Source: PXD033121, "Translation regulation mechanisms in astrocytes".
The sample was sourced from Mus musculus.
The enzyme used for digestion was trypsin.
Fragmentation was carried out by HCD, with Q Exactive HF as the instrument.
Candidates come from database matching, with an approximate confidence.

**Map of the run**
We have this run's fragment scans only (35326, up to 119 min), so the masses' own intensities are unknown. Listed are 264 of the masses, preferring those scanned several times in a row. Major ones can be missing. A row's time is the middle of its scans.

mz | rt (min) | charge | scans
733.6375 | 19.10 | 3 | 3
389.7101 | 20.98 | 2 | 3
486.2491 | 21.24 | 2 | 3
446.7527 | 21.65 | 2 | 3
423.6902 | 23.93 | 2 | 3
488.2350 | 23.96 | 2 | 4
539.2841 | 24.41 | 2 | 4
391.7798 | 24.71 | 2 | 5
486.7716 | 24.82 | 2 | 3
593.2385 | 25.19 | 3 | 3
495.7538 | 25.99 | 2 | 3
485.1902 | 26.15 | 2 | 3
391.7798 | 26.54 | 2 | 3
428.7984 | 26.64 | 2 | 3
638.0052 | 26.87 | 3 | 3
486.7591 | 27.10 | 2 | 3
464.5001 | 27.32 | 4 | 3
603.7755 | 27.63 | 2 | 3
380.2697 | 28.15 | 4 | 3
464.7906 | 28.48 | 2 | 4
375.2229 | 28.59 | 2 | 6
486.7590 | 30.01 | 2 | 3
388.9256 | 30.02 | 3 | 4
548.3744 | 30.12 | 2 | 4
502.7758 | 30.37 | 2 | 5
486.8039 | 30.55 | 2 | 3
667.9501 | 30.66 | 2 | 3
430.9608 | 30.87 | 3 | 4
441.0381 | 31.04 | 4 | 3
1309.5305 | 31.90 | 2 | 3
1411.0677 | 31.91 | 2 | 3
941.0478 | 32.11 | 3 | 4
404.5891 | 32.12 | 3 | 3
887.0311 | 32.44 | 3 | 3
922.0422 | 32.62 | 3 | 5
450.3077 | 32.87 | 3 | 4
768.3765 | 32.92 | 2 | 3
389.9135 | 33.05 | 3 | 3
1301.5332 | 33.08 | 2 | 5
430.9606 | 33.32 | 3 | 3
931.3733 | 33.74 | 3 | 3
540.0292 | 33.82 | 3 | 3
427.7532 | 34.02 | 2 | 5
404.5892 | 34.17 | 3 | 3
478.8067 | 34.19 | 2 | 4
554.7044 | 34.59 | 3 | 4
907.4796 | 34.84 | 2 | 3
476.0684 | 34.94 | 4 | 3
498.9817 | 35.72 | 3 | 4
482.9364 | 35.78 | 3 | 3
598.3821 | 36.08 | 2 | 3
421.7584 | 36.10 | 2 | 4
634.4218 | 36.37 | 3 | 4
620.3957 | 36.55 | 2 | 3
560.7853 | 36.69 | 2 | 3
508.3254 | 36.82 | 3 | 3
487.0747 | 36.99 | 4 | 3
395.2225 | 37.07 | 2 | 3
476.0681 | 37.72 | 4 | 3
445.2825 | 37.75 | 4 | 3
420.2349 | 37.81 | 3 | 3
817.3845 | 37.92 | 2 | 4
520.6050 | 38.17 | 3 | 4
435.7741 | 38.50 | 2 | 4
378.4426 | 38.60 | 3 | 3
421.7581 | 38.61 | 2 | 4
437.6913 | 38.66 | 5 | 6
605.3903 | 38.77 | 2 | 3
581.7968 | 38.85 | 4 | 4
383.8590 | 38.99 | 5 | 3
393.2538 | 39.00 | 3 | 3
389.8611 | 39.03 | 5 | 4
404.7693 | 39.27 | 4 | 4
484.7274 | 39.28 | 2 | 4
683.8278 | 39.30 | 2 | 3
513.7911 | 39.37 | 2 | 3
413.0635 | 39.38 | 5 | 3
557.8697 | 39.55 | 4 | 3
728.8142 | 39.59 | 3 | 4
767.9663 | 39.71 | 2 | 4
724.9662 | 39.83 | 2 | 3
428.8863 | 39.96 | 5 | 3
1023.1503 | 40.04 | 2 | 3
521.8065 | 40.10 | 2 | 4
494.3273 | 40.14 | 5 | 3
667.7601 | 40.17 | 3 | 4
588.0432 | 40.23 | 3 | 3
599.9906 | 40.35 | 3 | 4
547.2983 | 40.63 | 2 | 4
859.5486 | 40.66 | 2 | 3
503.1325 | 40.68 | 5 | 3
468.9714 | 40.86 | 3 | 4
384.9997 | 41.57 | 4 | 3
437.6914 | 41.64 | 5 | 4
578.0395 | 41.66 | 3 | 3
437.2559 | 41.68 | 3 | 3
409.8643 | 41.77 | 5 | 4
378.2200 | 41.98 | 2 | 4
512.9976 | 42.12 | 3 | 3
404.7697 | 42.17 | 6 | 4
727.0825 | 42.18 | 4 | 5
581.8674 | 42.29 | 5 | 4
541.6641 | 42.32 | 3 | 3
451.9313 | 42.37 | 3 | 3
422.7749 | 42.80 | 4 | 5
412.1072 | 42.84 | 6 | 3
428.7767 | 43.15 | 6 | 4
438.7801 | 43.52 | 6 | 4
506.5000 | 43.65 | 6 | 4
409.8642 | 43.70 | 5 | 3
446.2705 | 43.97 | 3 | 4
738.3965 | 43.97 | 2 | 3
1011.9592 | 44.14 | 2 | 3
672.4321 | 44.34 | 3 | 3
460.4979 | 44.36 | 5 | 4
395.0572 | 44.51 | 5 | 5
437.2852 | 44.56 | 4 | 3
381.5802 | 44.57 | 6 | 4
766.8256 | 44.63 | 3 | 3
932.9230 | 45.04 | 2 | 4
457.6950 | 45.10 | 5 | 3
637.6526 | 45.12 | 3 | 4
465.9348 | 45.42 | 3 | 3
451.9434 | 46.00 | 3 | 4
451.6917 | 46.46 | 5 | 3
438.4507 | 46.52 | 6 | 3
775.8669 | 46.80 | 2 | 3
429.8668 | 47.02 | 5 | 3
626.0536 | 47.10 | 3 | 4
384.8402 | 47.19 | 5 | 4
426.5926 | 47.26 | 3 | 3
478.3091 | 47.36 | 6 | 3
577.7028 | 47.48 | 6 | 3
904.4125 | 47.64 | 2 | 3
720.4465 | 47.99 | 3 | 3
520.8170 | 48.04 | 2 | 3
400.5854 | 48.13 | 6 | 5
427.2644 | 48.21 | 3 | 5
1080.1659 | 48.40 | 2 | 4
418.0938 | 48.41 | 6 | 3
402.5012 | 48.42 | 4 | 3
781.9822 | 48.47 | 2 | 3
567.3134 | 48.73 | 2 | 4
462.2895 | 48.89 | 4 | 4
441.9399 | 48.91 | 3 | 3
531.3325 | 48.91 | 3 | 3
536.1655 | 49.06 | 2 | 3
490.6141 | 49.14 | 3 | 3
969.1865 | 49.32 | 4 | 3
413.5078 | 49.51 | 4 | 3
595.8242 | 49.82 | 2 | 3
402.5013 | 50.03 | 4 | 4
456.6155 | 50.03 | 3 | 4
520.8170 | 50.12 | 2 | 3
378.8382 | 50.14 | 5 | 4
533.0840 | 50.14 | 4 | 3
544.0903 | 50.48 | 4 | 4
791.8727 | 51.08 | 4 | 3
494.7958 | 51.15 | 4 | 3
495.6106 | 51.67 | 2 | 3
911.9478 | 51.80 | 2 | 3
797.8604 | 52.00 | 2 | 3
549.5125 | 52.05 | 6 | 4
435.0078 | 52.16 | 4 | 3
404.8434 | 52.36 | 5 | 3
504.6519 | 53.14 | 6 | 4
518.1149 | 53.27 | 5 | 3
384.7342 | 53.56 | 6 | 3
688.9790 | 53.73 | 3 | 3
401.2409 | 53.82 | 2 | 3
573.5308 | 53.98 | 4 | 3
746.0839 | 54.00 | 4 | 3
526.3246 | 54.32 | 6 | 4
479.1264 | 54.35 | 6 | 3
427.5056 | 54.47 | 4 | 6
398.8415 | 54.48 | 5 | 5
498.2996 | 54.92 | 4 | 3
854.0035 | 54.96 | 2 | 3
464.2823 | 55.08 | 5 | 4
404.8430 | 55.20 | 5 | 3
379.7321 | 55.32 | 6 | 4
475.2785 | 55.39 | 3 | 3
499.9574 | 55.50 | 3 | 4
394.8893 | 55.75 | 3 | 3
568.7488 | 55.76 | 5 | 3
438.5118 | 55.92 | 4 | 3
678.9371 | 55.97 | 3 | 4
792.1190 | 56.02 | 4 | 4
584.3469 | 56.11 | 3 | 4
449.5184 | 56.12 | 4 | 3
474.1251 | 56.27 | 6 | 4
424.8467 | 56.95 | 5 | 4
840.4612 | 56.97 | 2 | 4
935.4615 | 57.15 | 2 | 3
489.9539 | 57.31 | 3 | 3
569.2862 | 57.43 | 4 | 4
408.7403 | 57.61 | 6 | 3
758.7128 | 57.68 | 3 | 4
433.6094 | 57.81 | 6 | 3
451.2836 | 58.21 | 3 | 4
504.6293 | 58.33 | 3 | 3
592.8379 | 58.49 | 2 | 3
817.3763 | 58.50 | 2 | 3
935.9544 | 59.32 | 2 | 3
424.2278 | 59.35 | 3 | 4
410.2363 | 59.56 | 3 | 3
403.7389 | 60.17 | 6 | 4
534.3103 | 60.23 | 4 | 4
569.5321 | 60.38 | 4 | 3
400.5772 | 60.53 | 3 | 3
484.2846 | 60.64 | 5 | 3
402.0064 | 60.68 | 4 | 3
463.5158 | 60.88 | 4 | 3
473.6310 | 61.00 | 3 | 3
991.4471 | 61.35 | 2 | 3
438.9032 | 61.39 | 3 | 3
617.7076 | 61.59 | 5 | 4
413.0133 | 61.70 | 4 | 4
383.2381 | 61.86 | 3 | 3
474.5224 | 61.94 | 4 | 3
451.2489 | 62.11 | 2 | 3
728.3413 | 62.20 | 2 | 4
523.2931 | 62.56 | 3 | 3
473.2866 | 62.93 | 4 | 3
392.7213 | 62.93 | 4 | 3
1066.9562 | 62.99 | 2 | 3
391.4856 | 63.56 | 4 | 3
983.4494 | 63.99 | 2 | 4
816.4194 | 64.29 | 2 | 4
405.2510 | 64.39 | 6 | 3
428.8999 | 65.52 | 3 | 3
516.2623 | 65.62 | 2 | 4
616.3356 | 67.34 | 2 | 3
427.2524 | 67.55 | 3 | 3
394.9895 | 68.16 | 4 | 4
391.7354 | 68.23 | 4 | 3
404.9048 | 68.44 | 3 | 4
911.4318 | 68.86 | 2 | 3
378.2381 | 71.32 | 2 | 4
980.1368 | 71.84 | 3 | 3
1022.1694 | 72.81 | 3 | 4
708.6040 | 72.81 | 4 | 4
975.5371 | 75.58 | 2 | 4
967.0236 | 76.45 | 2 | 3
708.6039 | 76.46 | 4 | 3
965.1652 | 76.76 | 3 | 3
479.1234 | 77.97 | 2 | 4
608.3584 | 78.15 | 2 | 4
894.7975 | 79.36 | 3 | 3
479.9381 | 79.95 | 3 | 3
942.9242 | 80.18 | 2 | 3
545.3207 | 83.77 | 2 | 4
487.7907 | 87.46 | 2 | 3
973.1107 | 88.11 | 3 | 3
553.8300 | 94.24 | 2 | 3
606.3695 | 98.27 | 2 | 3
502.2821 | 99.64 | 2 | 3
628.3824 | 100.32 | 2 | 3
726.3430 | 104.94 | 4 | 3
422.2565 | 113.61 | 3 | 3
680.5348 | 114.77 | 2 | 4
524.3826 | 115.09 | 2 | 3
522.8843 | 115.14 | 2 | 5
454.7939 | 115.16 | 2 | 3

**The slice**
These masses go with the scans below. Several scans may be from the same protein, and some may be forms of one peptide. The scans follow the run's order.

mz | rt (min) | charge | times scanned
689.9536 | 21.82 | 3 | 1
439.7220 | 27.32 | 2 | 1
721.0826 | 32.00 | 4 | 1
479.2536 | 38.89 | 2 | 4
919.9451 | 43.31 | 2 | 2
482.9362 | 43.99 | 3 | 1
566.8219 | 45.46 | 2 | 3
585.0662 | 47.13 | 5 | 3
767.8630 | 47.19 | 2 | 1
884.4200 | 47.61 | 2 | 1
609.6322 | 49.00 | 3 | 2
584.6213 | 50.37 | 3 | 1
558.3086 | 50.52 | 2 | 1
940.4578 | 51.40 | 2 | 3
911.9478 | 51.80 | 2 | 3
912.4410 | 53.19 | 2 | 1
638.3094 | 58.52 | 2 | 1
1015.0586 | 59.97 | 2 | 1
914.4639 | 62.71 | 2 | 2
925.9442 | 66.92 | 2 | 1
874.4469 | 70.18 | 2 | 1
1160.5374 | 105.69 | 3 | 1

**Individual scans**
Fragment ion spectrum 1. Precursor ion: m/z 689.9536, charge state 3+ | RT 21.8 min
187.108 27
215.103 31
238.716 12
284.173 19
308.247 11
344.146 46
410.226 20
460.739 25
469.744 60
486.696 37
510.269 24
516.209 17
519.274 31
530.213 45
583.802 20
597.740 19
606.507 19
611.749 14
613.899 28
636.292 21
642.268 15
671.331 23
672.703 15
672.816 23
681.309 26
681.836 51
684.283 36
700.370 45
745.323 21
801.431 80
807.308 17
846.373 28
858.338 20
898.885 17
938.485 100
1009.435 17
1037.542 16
Ranked matches:
* [+27.9949]-DEYERHNSYTC[+57.0215]EATHK [less likely]
Source protein: LC protein (LC, A0A0C6EL31), if the peptide is right
Annotation:
284.17 y2
745.32 y6
846.37 y7
1009.44 y8
858.34 b6
486.70 b7 2+
530.21 b8 2+
611.75 b9 2+
684.28 p-NH3 3+

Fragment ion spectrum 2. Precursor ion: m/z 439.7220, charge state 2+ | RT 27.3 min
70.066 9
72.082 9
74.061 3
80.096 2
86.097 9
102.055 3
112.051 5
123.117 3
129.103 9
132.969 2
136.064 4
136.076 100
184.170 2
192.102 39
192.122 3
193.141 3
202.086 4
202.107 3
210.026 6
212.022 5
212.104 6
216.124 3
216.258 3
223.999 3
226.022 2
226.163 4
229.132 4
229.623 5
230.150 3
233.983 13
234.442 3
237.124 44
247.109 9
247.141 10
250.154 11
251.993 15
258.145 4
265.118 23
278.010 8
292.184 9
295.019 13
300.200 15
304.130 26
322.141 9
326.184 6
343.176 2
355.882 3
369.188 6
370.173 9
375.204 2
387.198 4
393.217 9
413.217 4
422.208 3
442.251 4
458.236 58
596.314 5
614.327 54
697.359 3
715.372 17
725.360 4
Ranked matches:
* TYGVDPAR [more likely than not]
Source protein: AADACL4 family member 2 (Aadacl4fm2, A2A752), if the peptide is right
Annotation:
458.24 y4
229.62 y4 2+
614.33 y6
265.12 b2
322.14 b3
229.13 y2-NH3
326.18 y3-NH3
596.31 y6-H2O
247.11 b2-H2O
304.13 b3-H2O
74.06 a1
237.12 a2
70.07 P immonium
72.08 V immonium
136.08 Y immonium

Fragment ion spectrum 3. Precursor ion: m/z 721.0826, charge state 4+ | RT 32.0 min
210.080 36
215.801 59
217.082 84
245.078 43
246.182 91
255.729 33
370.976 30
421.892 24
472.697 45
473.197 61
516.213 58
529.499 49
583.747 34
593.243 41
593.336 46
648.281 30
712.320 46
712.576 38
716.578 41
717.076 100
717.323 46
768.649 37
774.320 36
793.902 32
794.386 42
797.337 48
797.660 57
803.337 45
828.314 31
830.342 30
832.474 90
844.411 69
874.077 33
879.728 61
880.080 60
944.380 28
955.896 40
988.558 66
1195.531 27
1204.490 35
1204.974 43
Ranked matches:
* DEYERHNSYTC[+57.0215]EATHK[+27.9949]TSTSPIVK [less likely]
* DEYERHNSYTC[+57.0215]EAT[+27.9949]HKTSTSPIVK [less likely]
Same sequence; the site is what is uncertain.
Source protein: LC protein (LC, A0A0C6EL31), if the peptide is right
Annotation (best match):
246.18 y2
832.47 y8
988.56 y9
793.90 y14 2+
844.41 y15 2+
245.08 b2
830.34 b6
944.38 b7
472.70 b7 2+
516.21 b8 2+
648.28 b10 2+
828.31 b13 2+
1204.49 b20-H2O 2+
1204.97 b20-NH3 2+
217.08 a2
716.58 p-H2O 4+

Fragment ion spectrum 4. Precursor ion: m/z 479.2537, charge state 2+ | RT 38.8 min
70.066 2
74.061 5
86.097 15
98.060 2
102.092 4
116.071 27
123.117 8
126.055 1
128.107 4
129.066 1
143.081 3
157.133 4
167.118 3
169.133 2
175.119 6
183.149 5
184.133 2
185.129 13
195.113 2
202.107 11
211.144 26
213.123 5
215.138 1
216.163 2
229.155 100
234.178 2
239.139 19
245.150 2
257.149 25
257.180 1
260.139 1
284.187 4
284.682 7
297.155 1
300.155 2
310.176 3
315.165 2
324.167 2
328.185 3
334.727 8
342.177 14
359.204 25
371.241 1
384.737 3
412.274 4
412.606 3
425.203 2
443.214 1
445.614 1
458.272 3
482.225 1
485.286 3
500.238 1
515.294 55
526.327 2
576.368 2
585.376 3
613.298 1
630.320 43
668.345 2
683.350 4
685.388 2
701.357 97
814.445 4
Ranked matches:
* [+42.0106]-TLADGVPSR [highly likely]
Source protein: LC protein (LC, A0A0C6EL31)
Annotation:
175.12 y1
359.20 y3
458.27 y4
515.29 y5
630.32 y6
701.36 y7
814.45 y8
257.15 b2
328.19 b3
443.21 b4
500.24 b5
342.18 y3-NH3
613.30 y6-NH3
683.35 y7-H2O
239.14 b2-H2O
310.18 b3-H2O
425.20 b4-H2O
482.23 b5-H2O
116.07 a1
229.16 a2
157.13 int(LA-CO)
185.13 int(LA)
300.16 int(LAD)
70.07 P immonium
74.06 T immonium
86.10 L/I immonium

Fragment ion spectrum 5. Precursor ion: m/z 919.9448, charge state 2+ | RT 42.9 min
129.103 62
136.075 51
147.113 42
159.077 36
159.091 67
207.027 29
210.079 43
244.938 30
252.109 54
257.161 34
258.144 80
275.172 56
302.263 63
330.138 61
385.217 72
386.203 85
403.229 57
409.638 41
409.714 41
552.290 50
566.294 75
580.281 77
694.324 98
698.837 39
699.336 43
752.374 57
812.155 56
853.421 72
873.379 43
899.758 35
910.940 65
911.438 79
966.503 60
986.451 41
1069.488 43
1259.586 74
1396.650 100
Ranked matches: no peptide assigned

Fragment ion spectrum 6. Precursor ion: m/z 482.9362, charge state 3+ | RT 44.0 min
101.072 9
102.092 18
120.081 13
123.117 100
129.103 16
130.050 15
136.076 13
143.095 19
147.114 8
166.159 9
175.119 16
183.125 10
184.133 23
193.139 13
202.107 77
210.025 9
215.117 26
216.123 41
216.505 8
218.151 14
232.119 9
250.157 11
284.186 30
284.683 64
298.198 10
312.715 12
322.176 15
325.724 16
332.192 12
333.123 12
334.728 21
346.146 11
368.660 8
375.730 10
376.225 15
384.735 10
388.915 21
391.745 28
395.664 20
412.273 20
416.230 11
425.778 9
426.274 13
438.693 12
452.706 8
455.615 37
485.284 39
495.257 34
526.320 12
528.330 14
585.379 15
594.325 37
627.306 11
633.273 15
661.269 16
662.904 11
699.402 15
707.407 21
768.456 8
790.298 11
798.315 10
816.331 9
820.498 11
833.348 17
Ranked matches:
* Q[+0.9840]GKSPQLLVYNAK [more likely than not]
* QGKSPQ[+0.9840]LLVYNAK [less likely]
Same sequence; the site is what is uncertain.
Source protein: a variant or close relative of LC protein (LC, A0A0C6EL31)
Annotation (best match):
147.11 y1
218.15 y2
332.19 y3
495.26 y4
594.33 y5
707.41 y6
820.50 y7
627.31 b6
129.10 y1-H2O
101.07 Q immonium
136.08 Y immonium

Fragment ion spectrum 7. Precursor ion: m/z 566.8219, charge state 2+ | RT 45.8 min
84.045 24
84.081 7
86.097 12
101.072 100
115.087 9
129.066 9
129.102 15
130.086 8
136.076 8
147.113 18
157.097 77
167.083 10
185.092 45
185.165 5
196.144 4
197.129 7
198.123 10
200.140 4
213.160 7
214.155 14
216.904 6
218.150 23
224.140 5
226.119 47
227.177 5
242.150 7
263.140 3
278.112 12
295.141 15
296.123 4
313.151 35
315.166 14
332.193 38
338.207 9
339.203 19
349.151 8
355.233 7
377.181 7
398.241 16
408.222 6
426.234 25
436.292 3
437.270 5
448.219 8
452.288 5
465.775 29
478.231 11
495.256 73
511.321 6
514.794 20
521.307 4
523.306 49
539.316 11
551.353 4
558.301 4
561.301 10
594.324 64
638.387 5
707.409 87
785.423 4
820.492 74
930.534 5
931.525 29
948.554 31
Ranked matches:
* SPQLLVYNAK [almost certain]
Source protein: a variant or close relative of LC protein (LC, A0A0C6EL31)
Annotation:
147.11 y1
218.15 y2
332.19 y3
495.26 y4
594.32 y5
707.41 y6
820.49 y7
948.55 y8
523.31 y9 2+
185.09 b2
313.15 b3
426.23 b4
539.32 b5
638.39 b6
129.10 y1-H2O
130.09 y1-NH3
200.14 y2-H2O
315.17 y3-NH3
478.23 y4-NH3
931.53 y8-NH3
514.79 y9-NH3 2+
167.08 b2-H2O
295.14 b3-H2O
296.12 b3-NH3
408.22 b4-H2O
521.31 b5-H2O
157.10 a2
398.24 a4
511.32 a5
185.17 int(LV-CO)
198.12 int(PQ-CO)
213.16 int(LV)
214.16 int(QL-CO)
226.12 int(PQ)
227.18 int(LL)
242.15 int(QL)
263.14 int(VY)
278.11 int(YN)
339.20 int(PQL)
349.15 int(YNA)
355.23 int(QLL)
377.18 int(VYN)
448.22 int(VYNA)
452.29 int(PQLL)
551.35 int(PQLLV)
84.05 Q-NH3 immonium
84.08 K-NH3 immonium
86.10 L/I immonium
101.07 Q immonium
136.08 Y immonium

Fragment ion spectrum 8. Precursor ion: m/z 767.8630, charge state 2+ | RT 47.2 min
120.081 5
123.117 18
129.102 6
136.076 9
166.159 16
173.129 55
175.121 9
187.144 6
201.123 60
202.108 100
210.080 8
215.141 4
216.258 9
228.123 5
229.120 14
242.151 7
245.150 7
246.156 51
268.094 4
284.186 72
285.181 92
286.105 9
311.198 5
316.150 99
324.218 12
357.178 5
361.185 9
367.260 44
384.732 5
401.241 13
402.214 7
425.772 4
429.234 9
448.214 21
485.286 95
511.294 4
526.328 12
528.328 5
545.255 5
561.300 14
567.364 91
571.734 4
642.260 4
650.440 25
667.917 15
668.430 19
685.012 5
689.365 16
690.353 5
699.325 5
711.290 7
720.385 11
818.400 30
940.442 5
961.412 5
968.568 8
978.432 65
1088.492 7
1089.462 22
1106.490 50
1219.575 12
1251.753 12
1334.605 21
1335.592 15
Ranked matches:
* SLDIQC[+57.0215]EQLSDAR [almost certain]
Source protein: Ribonuclease inhibitor (Rnh1, Q91VI7)
Annotation:
175.12 y1
246.16 y2
361.19 y3
448.21 y4
561.30 y5
689.37 y6
818.40 y7
978.43 y8
1106.49 y9
1219.58 y10
1334.61 y11
201.12 b2
316.15 b3
429.23 b4
961.41 y8-NH3
1089.46 y9-NH3
173.13 a2
401.24 a4
229.12 int(LD)
242.15 int(IQ)
357.18 int(DIQ)

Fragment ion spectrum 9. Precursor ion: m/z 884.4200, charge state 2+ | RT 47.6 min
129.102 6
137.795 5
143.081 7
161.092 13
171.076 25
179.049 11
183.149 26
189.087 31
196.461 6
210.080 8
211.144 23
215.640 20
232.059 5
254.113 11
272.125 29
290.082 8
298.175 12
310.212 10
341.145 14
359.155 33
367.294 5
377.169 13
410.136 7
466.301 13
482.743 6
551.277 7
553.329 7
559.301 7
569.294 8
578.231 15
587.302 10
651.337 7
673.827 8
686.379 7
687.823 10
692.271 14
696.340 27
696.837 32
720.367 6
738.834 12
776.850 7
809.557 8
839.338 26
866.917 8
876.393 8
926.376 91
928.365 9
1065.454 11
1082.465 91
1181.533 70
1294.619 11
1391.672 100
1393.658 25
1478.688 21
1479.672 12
Ranked matches:
* TSTSPIVK[+27.9949]SFNRNEC[+57.0215] [highly likely]
Source protein: LC protein (LC, A0A0C6EL31)
Annotation:
179.05 y1
578.23 y4
692.27 y5
839.34 y6
926.38 y7
1082.47 y8
1181.53 y9
1294.62 y10
1391.67 y11
696.34 y11 2+
1478.69 y12
189.09 b2
377.17 b4
587.30 b6
686.38 b7
290.08 y2-H2O
1065.45 y8-NH3
687.82 y11-NH3 2+
171.08 b2-H2O
272.13 b3-H2O
359.16 b4-H2O
569.29 b6-H2O
161.09 a2
183.15 int(PI-CO)
211.14 int(PI)
298.18 int(SPI)
310.21 int(PIV)
466.30 int(PIVK[+27.9949])
553.33 int(PIVK[+27.9949]S)
696.84 y11 2+ iso1

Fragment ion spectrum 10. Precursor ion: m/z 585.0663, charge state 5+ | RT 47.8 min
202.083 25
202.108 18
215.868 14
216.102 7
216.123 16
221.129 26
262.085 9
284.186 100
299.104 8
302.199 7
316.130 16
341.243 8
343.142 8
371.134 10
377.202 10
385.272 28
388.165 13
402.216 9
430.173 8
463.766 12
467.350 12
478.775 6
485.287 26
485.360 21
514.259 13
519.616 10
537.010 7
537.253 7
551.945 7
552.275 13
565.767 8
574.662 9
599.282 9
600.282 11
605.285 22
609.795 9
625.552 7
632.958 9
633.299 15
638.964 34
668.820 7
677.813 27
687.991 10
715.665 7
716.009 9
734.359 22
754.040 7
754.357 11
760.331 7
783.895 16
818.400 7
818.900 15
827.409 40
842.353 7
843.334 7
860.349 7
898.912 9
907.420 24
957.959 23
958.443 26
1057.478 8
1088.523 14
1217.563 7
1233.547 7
Ranked matches:
* SNWEAGNTFTC[+57.0215]SVLHEGLH[+15.9949]NHHTEK [less likely]
* SNWEAGNTFTC[+57.0215]SVLHEGLHNH[+15.9949]HTEK [less likely]
Same sequence; the site is what is uncertain.
Source protein: Ig gamma-1 chain C region secreted form (Ighg1, P01868), if the peptide is right
Annotation (best match):
377.20 y3
514.26 y4
1088.52 y9
1217.56 y10
677.81 y11 2+
734.36 y12 2+
783.90 y13 2+
827.41 y14 2+
551.95 y14 3+
907.42 y15 2+
605.29 y15 3+
957.96 y16 2+
638.96 y16 3+
687.99 y17 3+
202.08 b2
388.17 b3
860.35 b8
633.30 y5-H2O
600.28 y10-H2O 2+
668.82 y11-H2O 2+
818.40 y14-H2O 2+
818.90 y14-NH3 2+
898.91 y15-NH3 2+
371.13 b3-NH3
842.35 b8-H2O
843.33 b8-NH3
262.09 int(TC[+57.0215])
316.13 int(WE)
430.17 int(NWE)
552.28 y14 3+ iso1

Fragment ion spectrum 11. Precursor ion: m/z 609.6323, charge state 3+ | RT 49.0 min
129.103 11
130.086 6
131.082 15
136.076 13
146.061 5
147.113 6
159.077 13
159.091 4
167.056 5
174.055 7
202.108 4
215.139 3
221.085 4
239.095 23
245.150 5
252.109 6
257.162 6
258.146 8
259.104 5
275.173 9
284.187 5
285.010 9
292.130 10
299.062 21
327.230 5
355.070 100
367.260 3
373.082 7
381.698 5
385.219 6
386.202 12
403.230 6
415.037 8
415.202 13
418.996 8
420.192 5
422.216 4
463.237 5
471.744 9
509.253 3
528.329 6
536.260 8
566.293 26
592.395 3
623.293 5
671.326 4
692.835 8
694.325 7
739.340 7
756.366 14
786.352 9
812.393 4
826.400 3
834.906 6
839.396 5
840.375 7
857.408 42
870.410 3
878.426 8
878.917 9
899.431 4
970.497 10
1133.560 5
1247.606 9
Ranked matches:
* ASGNIHNYLTW[+3.9949]YQQK [highly likely]
Source protein: LC protein (LC, A0A0C6EL31)
Annotation:
147.11 y1
275.17 y2
403.23 y3
566.29 y4
756.37 y5
857.41 y6
970.50 y7
1133.56 y8
1247.61 y9
692.84 y10 2+
834.91 y13 2+
878.43 y14 2+
159.08 b2
694.33 b7
536.26 b10 2+
129.10 y1-H2O
130.09 y1-NH3
257.16 y2-H2O
258.15 y2-NH3
385.22 y3-H2O
386.20 y3-NH3
739.34 y5-NH3
826.40 y13-NH3 2+
420.19 b8-H2O 2+
131.08 a2
215.14 int(LT)
252.11 int(HN)
259.10 int(SGN)
292.13 int(TW[+3.9949])
422.22 int(GNIH)
136.08 Y immonium
159.09 W immonium

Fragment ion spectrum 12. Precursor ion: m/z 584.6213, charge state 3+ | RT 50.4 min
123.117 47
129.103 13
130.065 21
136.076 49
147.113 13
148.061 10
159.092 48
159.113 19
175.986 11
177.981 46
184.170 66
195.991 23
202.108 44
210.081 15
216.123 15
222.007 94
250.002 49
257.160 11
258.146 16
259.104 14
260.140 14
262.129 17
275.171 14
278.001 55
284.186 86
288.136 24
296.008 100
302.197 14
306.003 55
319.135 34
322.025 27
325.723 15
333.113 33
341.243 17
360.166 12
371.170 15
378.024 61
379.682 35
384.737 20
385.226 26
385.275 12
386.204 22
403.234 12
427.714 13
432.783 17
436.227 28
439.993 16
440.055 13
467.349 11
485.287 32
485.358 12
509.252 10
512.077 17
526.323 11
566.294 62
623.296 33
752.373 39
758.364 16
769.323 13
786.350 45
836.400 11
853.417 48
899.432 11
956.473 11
Relative to scan 11, this peptide measures about 75.03 Da lighter. Shared peaks include that scan's y1, y2, y3 and y4.
Ranked matches:
* SGNIHNYLTWYQQK [almost certain]
Source protein: LC protein (LC, A0A0C6EL31)
Annotation:
147.11 y1
275.17 y2
403.23 y3
566.29 y4
752.37 y5
853.42 y6
259.10 b3
509.25 b5
623.30 b6
786.35 b7
899.43 b8
129.10 y1-H2O
257.16 y2-H2O
258.15 y2-NH3
386.20 y3-NH3
836.40 y6-NH3
769.32 b7-NH3
758.36 a7
136.08 Y immonium
159.09 W immonium

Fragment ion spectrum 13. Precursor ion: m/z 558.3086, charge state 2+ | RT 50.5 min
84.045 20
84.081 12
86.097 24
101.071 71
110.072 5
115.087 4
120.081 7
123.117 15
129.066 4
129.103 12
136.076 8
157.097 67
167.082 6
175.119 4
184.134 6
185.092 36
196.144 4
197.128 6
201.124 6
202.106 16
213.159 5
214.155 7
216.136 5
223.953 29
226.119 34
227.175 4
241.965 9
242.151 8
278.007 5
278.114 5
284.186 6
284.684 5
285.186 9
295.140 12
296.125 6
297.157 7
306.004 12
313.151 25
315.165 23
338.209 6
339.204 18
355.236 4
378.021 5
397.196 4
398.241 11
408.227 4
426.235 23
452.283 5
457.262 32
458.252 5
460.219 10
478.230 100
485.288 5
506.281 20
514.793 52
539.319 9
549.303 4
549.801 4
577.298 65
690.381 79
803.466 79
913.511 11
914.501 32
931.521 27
Compared with scan 7, this peptide measures about 17.03 Da lighter. Recurring here: that scan's b2, b3, b4 and b5. Moved by the same mass: scan 7's y3 to 315.17, y4 to 478.23, y5 to 577.30, y6 to 690.38, y7 to 803.47.
Ranked matches:
* SPQLLVYN[-17.0265]AK [more likely than not]
Source protein: a variant or close relative of LC protein (LC, A0A0C6EL31), if the peptide is right
Annotation:
315.17 y3
478.23 y4
577.30 y5
690.38 y6
803.47 y7
931.52 y8
514.79 y9 2+
185.09 b2
313.15 b3
426.24 b4
539.32 b5
129.10 y1-H2O
201.12 y2-NH3
297.16 y3-H2O
460.22 y4-H2O
914.50 y8-NH3
506.28 y9-NH3 2+
167.08 b2-H2O
295.14 b3-H2O
296.13 b3-NH3
408.23 b4-H2O
157.10 a2
398.24 a4
549.30 p-H2O 2+
549.80 p-NH3 2+
213.16 int(LV)
214.16 int(QL-CO)
226.12 int(PQ)
227.18 int(LL)
242.15 int(QL)
339.20 int(PQL)
355.24 int(QLL)
452.28 int(PQLL)
84.05 Q-NH3 immonium
84.08 K-NH3 immonium
86.10 L/I immonium
101.07 Q immonium
136.08 Y immonium

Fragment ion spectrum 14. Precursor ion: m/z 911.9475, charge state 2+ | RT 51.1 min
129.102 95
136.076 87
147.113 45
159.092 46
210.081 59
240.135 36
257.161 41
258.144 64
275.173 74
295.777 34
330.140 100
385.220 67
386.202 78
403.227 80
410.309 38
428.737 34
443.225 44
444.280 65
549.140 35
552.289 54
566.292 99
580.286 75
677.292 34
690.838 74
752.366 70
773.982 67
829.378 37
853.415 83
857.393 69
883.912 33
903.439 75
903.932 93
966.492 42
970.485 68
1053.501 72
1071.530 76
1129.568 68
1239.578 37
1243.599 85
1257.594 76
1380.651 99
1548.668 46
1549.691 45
Compared with scan 11, the neutral mass is about 3.99 Da lighter. Shared peaks include that scan's y1, y2, y3 and y4. Moved by the same mass: that scan's y5 to 752.37, y6 to 853.42, y7 to 966.49, y8 to 1129.57, y9 to 1243.60.
Ranked matches:
* ASGNIHNYLTWYQQK [almost certain]
Source protein: LC protein (LC, A0A0C6EL31)
Annotation:
147.11 y1
275.17 y2
403.23 y3
566.29 y4
752.37 y5
853.42 y6
966.49 y7
1129.57 y8
1243.60 y9
1380.65 y10
690.84 y10 2+
330.14 b4
443.23 b5
580.29 b6
857.39 b8
970.49 b9
1071.53 b10
1257.59 b11
129.10 y1-H2O
257.16 y2-H2O
258.14 y2-NH3
385.22 y3-H2O
386.20 y3-NH3
677.29 b7-NH3
1053.50 b10-H2O
1239.58 b11-H2O
552.29 a6
903.44 p-NH3 2+
136.08 Y immonium
159.09 W immonium

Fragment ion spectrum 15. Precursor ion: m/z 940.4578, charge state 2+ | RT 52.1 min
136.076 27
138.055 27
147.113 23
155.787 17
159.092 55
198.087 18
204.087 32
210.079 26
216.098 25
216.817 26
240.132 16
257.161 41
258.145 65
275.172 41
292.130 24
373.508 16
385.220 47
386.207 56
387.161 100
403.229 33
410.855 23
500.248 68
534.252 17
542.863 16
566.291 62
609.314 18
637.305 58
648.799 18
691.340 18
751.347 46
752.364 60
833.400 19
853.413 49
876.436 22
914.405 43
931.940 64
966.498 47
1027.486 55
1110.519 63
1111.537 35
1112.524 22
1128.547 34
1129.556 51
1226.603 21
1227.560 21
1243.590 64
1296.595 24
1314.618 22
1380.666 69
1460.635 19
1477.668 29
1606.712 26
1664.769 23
Against scan 14, this peptide measures about 57.02 Da heavier. The peaks in common include that scan's y3, y4, y5, y6, y7, y8, y9 and y10. Shifted by that mass: that scan's b4 to 387.16, b5 to 500.25, b6 to 637.31, b8 to 914.41, b9 to 1027.49.
Ranked matches:
* [+57.0215]-ASGNIHNYLTWYQQK [highly likely]
Source protein: LC protein (LC, A0A0C6EL31)
Annotation:
147.11 y1
275.17 y2
403.23 y3
566.29 y4
752.36 y5
853.41 y6
966.50 y7
1129.56 y8
1243.59 y9
1380.67 y10
876.44 y14 2+
216.10 b2
387.16 b4
500.25 b5
637.31 b6
751.35 b7
914.41 b8
1027.49 b9
1128.55 b10
1314.62 b11
1477.67 b12
257.16 y2-H2O
258.15 y2-NH3
385.22 y3-H2O
386.21 y3-NH3
1112.52 y8-NH3
1226.60 y9-NH3
198.09 b2-H2O
1110.52 b10-H2O
1111.54 b10-NH3
1296.60 b11-H2O
648.80 b11-H2O 2+
1460.64 b12-NH3
931.94 p-NH3 2+
292.13 int(YQ)
136.08 Y immonium
159.09 W immonium

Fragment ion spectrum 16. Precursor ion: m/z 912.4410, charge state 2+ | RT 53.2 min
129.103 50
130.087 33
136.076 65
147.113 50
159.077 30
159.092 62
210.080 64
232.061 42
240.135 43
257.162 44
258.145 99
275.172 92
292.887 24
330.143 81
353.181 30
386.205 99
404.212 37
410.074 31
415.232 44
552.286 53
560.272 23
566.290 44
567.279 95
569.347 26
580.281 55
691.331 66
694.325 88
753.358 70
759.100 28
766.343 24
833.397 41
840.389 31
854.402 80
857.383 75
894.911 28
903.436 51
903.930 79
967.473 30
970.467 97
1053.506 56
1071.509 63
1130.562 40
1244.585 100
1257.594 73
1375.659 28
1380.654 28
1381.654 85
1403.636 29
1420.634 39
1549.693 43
Compared with scan 14, this peptide measures about 0.99 Da heavier. Recurring here: scan 14's b4, b6, b8, b9, b10, b11, y1 and y2. Moved by the same mass: that scan's y3 to 404.21, y4 to 567.28, y5 to 753.36, y6 to 854.40, y7 to 967.47.
Ranked matches:
* ASGNIHNYLTWYQ[+0.9840]QK [almost certain]
Source protein: LC protein (LC, A0A0C6EL31)
Annotation:
147.11 y1
275.17 y2
404.21 y3
567.28 y4
753.36 y5
854.40 y6
967.47 y7
1130.56 y8
1244.59 y9
1381.65 y10
691.33 y10 2+
833.40 y13 2+
159.08 b2
330.14 b4
580.28 b6
694.33 b7
857.38 b8
970.47 b9
1071.51 b10
1257.59 b11
1549.69 b13
129.10 y1-H2O
130.09 y1-NH3
257.16 y2-H2O
258.15 y2-NH3
386.21 y3-H2O
1053.51 b10-H2O
1403.64 b12-NH3
766.34 b13-H2O 2+
552.29 a6
903.44 p-H2O 2+
903.93 p-NH3 2+
136.08 Y immonium
159.09 W immonium

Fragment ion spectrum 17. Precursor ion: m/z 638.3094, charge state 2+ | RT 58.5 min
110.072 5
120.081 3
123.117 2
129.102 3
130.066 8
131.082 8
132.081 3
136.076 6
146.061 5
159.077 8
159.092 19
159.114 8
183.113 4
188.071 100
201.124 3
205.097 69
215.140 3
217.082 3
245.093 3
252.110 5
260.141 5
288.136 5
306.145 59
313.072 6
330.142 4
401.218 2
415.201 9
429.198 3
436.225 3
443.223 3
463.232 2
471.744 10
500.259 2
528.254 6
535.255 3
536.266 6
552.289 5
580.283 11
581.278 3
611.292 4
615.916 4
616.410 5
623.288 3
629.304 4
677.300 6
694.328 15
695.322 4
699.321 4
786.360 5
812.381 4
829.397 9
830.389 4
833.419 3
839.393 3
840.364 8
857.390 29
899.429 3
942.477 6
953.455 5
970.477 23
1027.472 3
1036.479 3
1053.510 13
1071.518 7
Against scan 14, this peptide measures about 547.28 Da lighter. Shared peaks include that scan's b4, b5, b6, b8, b9 and b10. Shifted by that mass: scan 14's y6 to 306.15 (y2 here).
Ranked matches:
* ASGNIHNYLTW [almost certain]
Source protein: LC protein (LC, A0A0C6EL31)
Annotation:
205.10 y1
306.15 y2
159.08 b2
330.14 b4
443.22 b5
580.28 b6
694.33 b7
857.39 b8
429.20 b8 2+
970.48 b9
1071.52 b10
536.27 b10 2+
288.14 y2-H2O
401.22 y3-H2O
677.30 b7-NH3
840.36 b8-NH3
953.46 b9-NH3
1053.51 b10-H2O
131.08 a2
552.29 a6
829.40 a8
942.48 a9
629.30 p-H2O 2+
215.14 int(LT)
252.11 int(HN)
528.25 int(IHNY)
110.07 H immonium
136.08 Y immonium
159.09 W immonium

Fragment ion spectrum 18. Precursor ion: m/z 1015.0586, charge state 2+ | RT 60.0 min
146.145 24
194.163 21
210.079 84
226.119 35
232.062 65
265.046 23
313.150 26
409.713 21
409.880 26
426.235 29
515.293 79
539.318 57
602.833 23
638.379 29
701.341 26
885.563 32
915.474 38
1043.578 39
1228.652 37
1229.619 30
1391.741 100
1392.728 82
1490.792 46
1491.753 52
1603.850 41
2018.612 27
Relative to scan 7, the neutral mass is about 896.47 Da heavier. Recurring here: that scan's b3, b4, b5 and b6. Shifted by that mass: that scan's y1 to 1043.58 (y10 here), y3 to 1228.65 (y12 here), y4 to 1391.74 (y13 here), y5 to 1490.79 (y14 here), y6 to 1603.85 (y15 here).
Ranked matches:
* SPQLLVYNAKTLADGVPSR [highly likely]
Source protein: a variant or close relative of LC protein (LC, A0A0C6EL31)
Annotation:
515.29 y5
915.47 y9
1043.58 y10
1228.65 y12
1391.74 y13
1490.79 y14
1603.85 y15
313.15 b3
426.24 b4
539.32 b5
638.38 b6
226.12 int(PQ)

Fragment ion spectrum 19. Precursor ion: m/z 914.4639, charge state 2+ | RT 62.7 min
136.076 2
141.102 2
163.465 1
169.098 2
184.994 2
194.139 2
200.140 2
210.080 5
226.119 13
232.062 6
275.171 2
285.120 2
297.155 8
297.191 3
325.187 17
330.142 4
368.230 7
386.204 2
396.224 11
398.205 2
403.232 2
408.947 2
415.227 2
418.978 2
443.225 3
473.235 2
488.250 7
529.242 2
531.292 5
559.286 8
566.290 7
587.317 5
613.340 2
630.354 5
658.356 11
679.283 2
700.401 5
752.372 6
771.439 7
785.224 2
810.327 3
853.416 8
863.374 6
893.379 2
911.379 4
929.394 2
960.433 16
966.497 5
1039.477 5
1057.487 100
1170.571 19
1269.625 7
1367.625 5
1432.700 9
Ranked matches:
* APQVYVLPPPEEEMTK [almost certain]
Source protein: Igh protein (Igh, Q6PJB2) (or a close relative)
Annotation:
863.37 y7
960.43 y8
1057.49 y9
529.24 y9 2+
1170.57 y10
1432.70 y12
169.10 b2
297.16 b3
396.22 b4
559.29 b5
658.36 b6
771.44 b7
1039.48 y9-H2O
141.10 a2
368.23 a4
531.29 a5
226.12 int(PQ)
325.19 int(PQV)
488.25 int(PQVY)
587.32 int(PQVYV)
700.40 int(PQVYVL)
136.08 Y immonium

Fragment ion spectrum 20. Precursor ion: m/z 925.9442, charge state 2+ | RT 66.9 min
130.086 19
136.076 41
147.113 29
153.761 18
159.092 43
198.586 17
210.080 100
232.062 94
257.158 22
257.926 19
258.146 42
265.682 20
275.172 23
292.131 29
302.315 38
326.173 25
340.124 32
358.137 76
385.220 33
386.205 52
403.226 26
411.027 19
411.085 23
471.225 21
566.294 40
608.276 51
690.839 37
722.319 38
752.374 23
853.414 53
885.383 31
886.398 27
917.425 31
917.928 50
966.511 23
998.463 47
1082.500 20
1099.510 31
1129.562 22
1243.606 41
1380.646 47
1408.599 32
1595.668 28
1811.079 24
Against scan 14, this peptide measures about 27.99 Da heavier. The peaks in common include scan 14's y4, y5, y6, y7, y8, y9, y10 and y10 2+. Shifted by that mass: that scan's b4 to 358.14, b5 to 471.23, b6 to 608.28, b8 to 885.38, b9 to 998.46.
Ranked matches:
* [+27.9949]-ASGNIHNYLTWYQQK [more likely than not]
* AS[+27.9949]GNIHNYLTWYQQK [less likely]
Same sequence; the site is what is uncertain.
Source protein: LC protein (LC, A0A0C6EL31)
Annotation (best match):
147.11 y1
275.17 y2
403.23 y3
566.29 y4
752.37 y5
853.41 y6
966.51 y7
1129.56 y8
1243.61 y9
1380.65 y10
690.84 y10 2+
358.14 b4
471.23 b5
608.28 b6
722.32 b7
885.38 b8
998.46 b9
1099.51 b10
130.09 y1-NH3
257.16 y2-H2O
258.15 y2-NH3
385.22 y3-H2O
386.21 y3-NH3
340.12 b4-H2O
1082.50 b10-NH3
917.43 p-NH3 2+
292.13 int(YQ)
136.08 Y immonium
159.09 W immonium
917.93 p-NH3 2+ iso1

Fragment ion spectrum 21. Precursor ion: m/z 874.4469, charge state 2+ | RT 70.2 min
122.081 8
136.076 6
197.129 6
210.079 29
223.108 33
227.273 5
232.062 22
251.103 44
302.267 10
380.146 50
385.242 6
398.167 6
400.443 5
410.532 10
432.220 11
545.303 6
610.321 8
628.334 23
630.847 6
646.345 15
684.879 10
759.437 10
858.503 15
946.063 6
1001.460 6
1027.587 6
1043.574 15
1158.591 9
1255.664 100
Ranked matches: none found

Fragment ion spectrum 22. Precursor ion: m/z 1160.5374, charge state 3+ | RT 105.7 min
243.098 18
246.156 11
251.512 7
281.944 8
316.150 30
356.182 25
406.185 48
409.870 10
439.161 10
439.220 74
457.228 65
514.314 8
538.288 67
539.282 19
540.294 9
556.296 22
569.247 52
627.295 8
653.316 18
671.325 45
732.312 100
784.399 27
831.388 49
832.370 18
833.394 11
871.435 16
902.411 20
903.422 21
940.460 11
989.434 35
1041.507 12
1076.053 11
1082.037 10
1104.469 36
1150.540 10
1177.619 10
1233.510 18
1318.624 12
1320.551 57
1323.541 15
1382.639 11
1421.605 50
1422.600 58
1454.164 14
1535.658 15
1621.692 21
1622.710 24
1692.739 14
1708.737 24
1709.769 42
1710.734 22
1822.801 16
Ranked matches:
* ATMTVDKSSSTAYMELARLTSEDSAVYYC[+57.0215]AR picked at isotope +2 [highly likely]
Source protein: a variant or close relative of Igh protein (Igh, Q6PJB2)
Annotation:
246.16 y2
406.19 y3
569.25 y4
732.31 y5
831.39 y6
902.41 y7
989.43 y8
1104.47 y9
1233.51 y10
1320.55 y11
1421.61 y12
903.42 b9-H2O
316.15 int(TVD)
1422.60 y12 iso1

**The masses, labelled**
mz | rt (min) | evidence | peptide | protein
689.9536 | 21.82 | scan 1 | [+27.9949]-DEYERHNSYTC[+57.0215]EATHK (only a guess) | LC protein (A0A0C6EL31), if the peptide is right
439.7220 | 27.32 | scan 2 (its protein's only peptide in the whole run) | TYGVDPAR (uncertain) | Aadacl4fm2, if the peptide is right (rests on one peptide)
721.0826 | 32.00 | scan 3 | DEYERHNSYTC[+57.0215]EATHK[+27.9949]TSTSPIVK (only a guess) | LC protein (A0A0C6EL31), if the peptide is right
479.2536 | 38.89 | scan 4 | [+42.0106]-TLADGVPSR | LC protein (A0A0C6EL31)
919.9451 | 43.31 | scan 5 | unknown | -
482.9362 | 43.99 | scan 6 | Q[+0.9840]GKSPQLLVYNAK (site uncertain) | a variant or close relative of LC protein (A0A0C6EL31)
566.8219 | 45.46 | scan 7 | SPQLLVYNAK | a variant or close relative of LC protein (A0A0C6EL31)
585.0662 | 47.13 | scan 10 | SNWEAGNTFTC[+57.0215]SVLHEGLH[+15.9949]NHHTEK (only a guess) | Ighg1, if the peptide is right
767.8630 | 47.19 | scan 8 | SLDIQC[+57.0215]EQLSDAR | Rnh1
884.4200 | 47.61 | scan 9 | TSTSPIVK[+27.9949]SFNRNEC[+57.0215] | LC protein (A0A0C6EL31)
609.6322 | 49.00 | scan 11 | ASGNIHNYLTW[+3.9949]YQQK | LC protein (A0A0C6EL31)
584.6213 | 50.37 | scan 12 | SGNIHNYLTWYQQK | LC protein (A0A0C6EL31)
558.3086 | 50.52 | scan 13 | SPQLLVYN[-17.0265]AK (uncertain) | a variant or close relative of LC protein (A0A0C6EL31), if the peptide is right
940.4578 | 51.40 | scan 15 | [+57.0215]-ASGNIHNYLTWYQQK | LC protein (A0A0C6EL31)
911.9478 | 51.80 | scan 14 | ASGNIHNYLTWYQQK | LC protein (A0A0C6EL31)
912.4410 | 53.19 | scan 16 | ASGNIHNYLTWYQ[+0.9840]QK | LC protein (A0A0C6EL31)
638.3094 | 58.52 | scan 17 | ASGNIHNYLTW | LC protein (A0A0C6EL31)
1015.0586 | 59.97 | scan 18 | SPQLLVYNAKTLADGVPSR | a variant or close relative of LC protein (A0A0C6EL31)
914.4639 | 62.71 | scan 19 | APQVYVLPPPEEEMTK | Igh (or a close relative)
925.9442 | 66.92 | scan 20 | [+27.9949]-ASGNIHNYLTWYQQK (site uncertain) | LC protein (A0A0C6EL31)
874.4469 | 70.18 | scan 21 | unknown | -
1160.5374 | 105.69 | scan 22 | ATMTVDKSSSTAYMELARLTSEDSAVYYC[+57.0215]AR picked at isotope +2 | a variant or close relative of Igh

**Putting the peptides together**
- Scans 4, 6, 7, 9, 11, 12, 14, 15, 16, 17, 18 and 20: 8 peptides of LC protein (LC, A0A0C6EL31) or of its close relatives. Scans 1, 3 and 13 may belong here too.
- Scans 19 and 22: 2 peptides of Igh protein (Igh, Q6PJB2) or of its close relatives.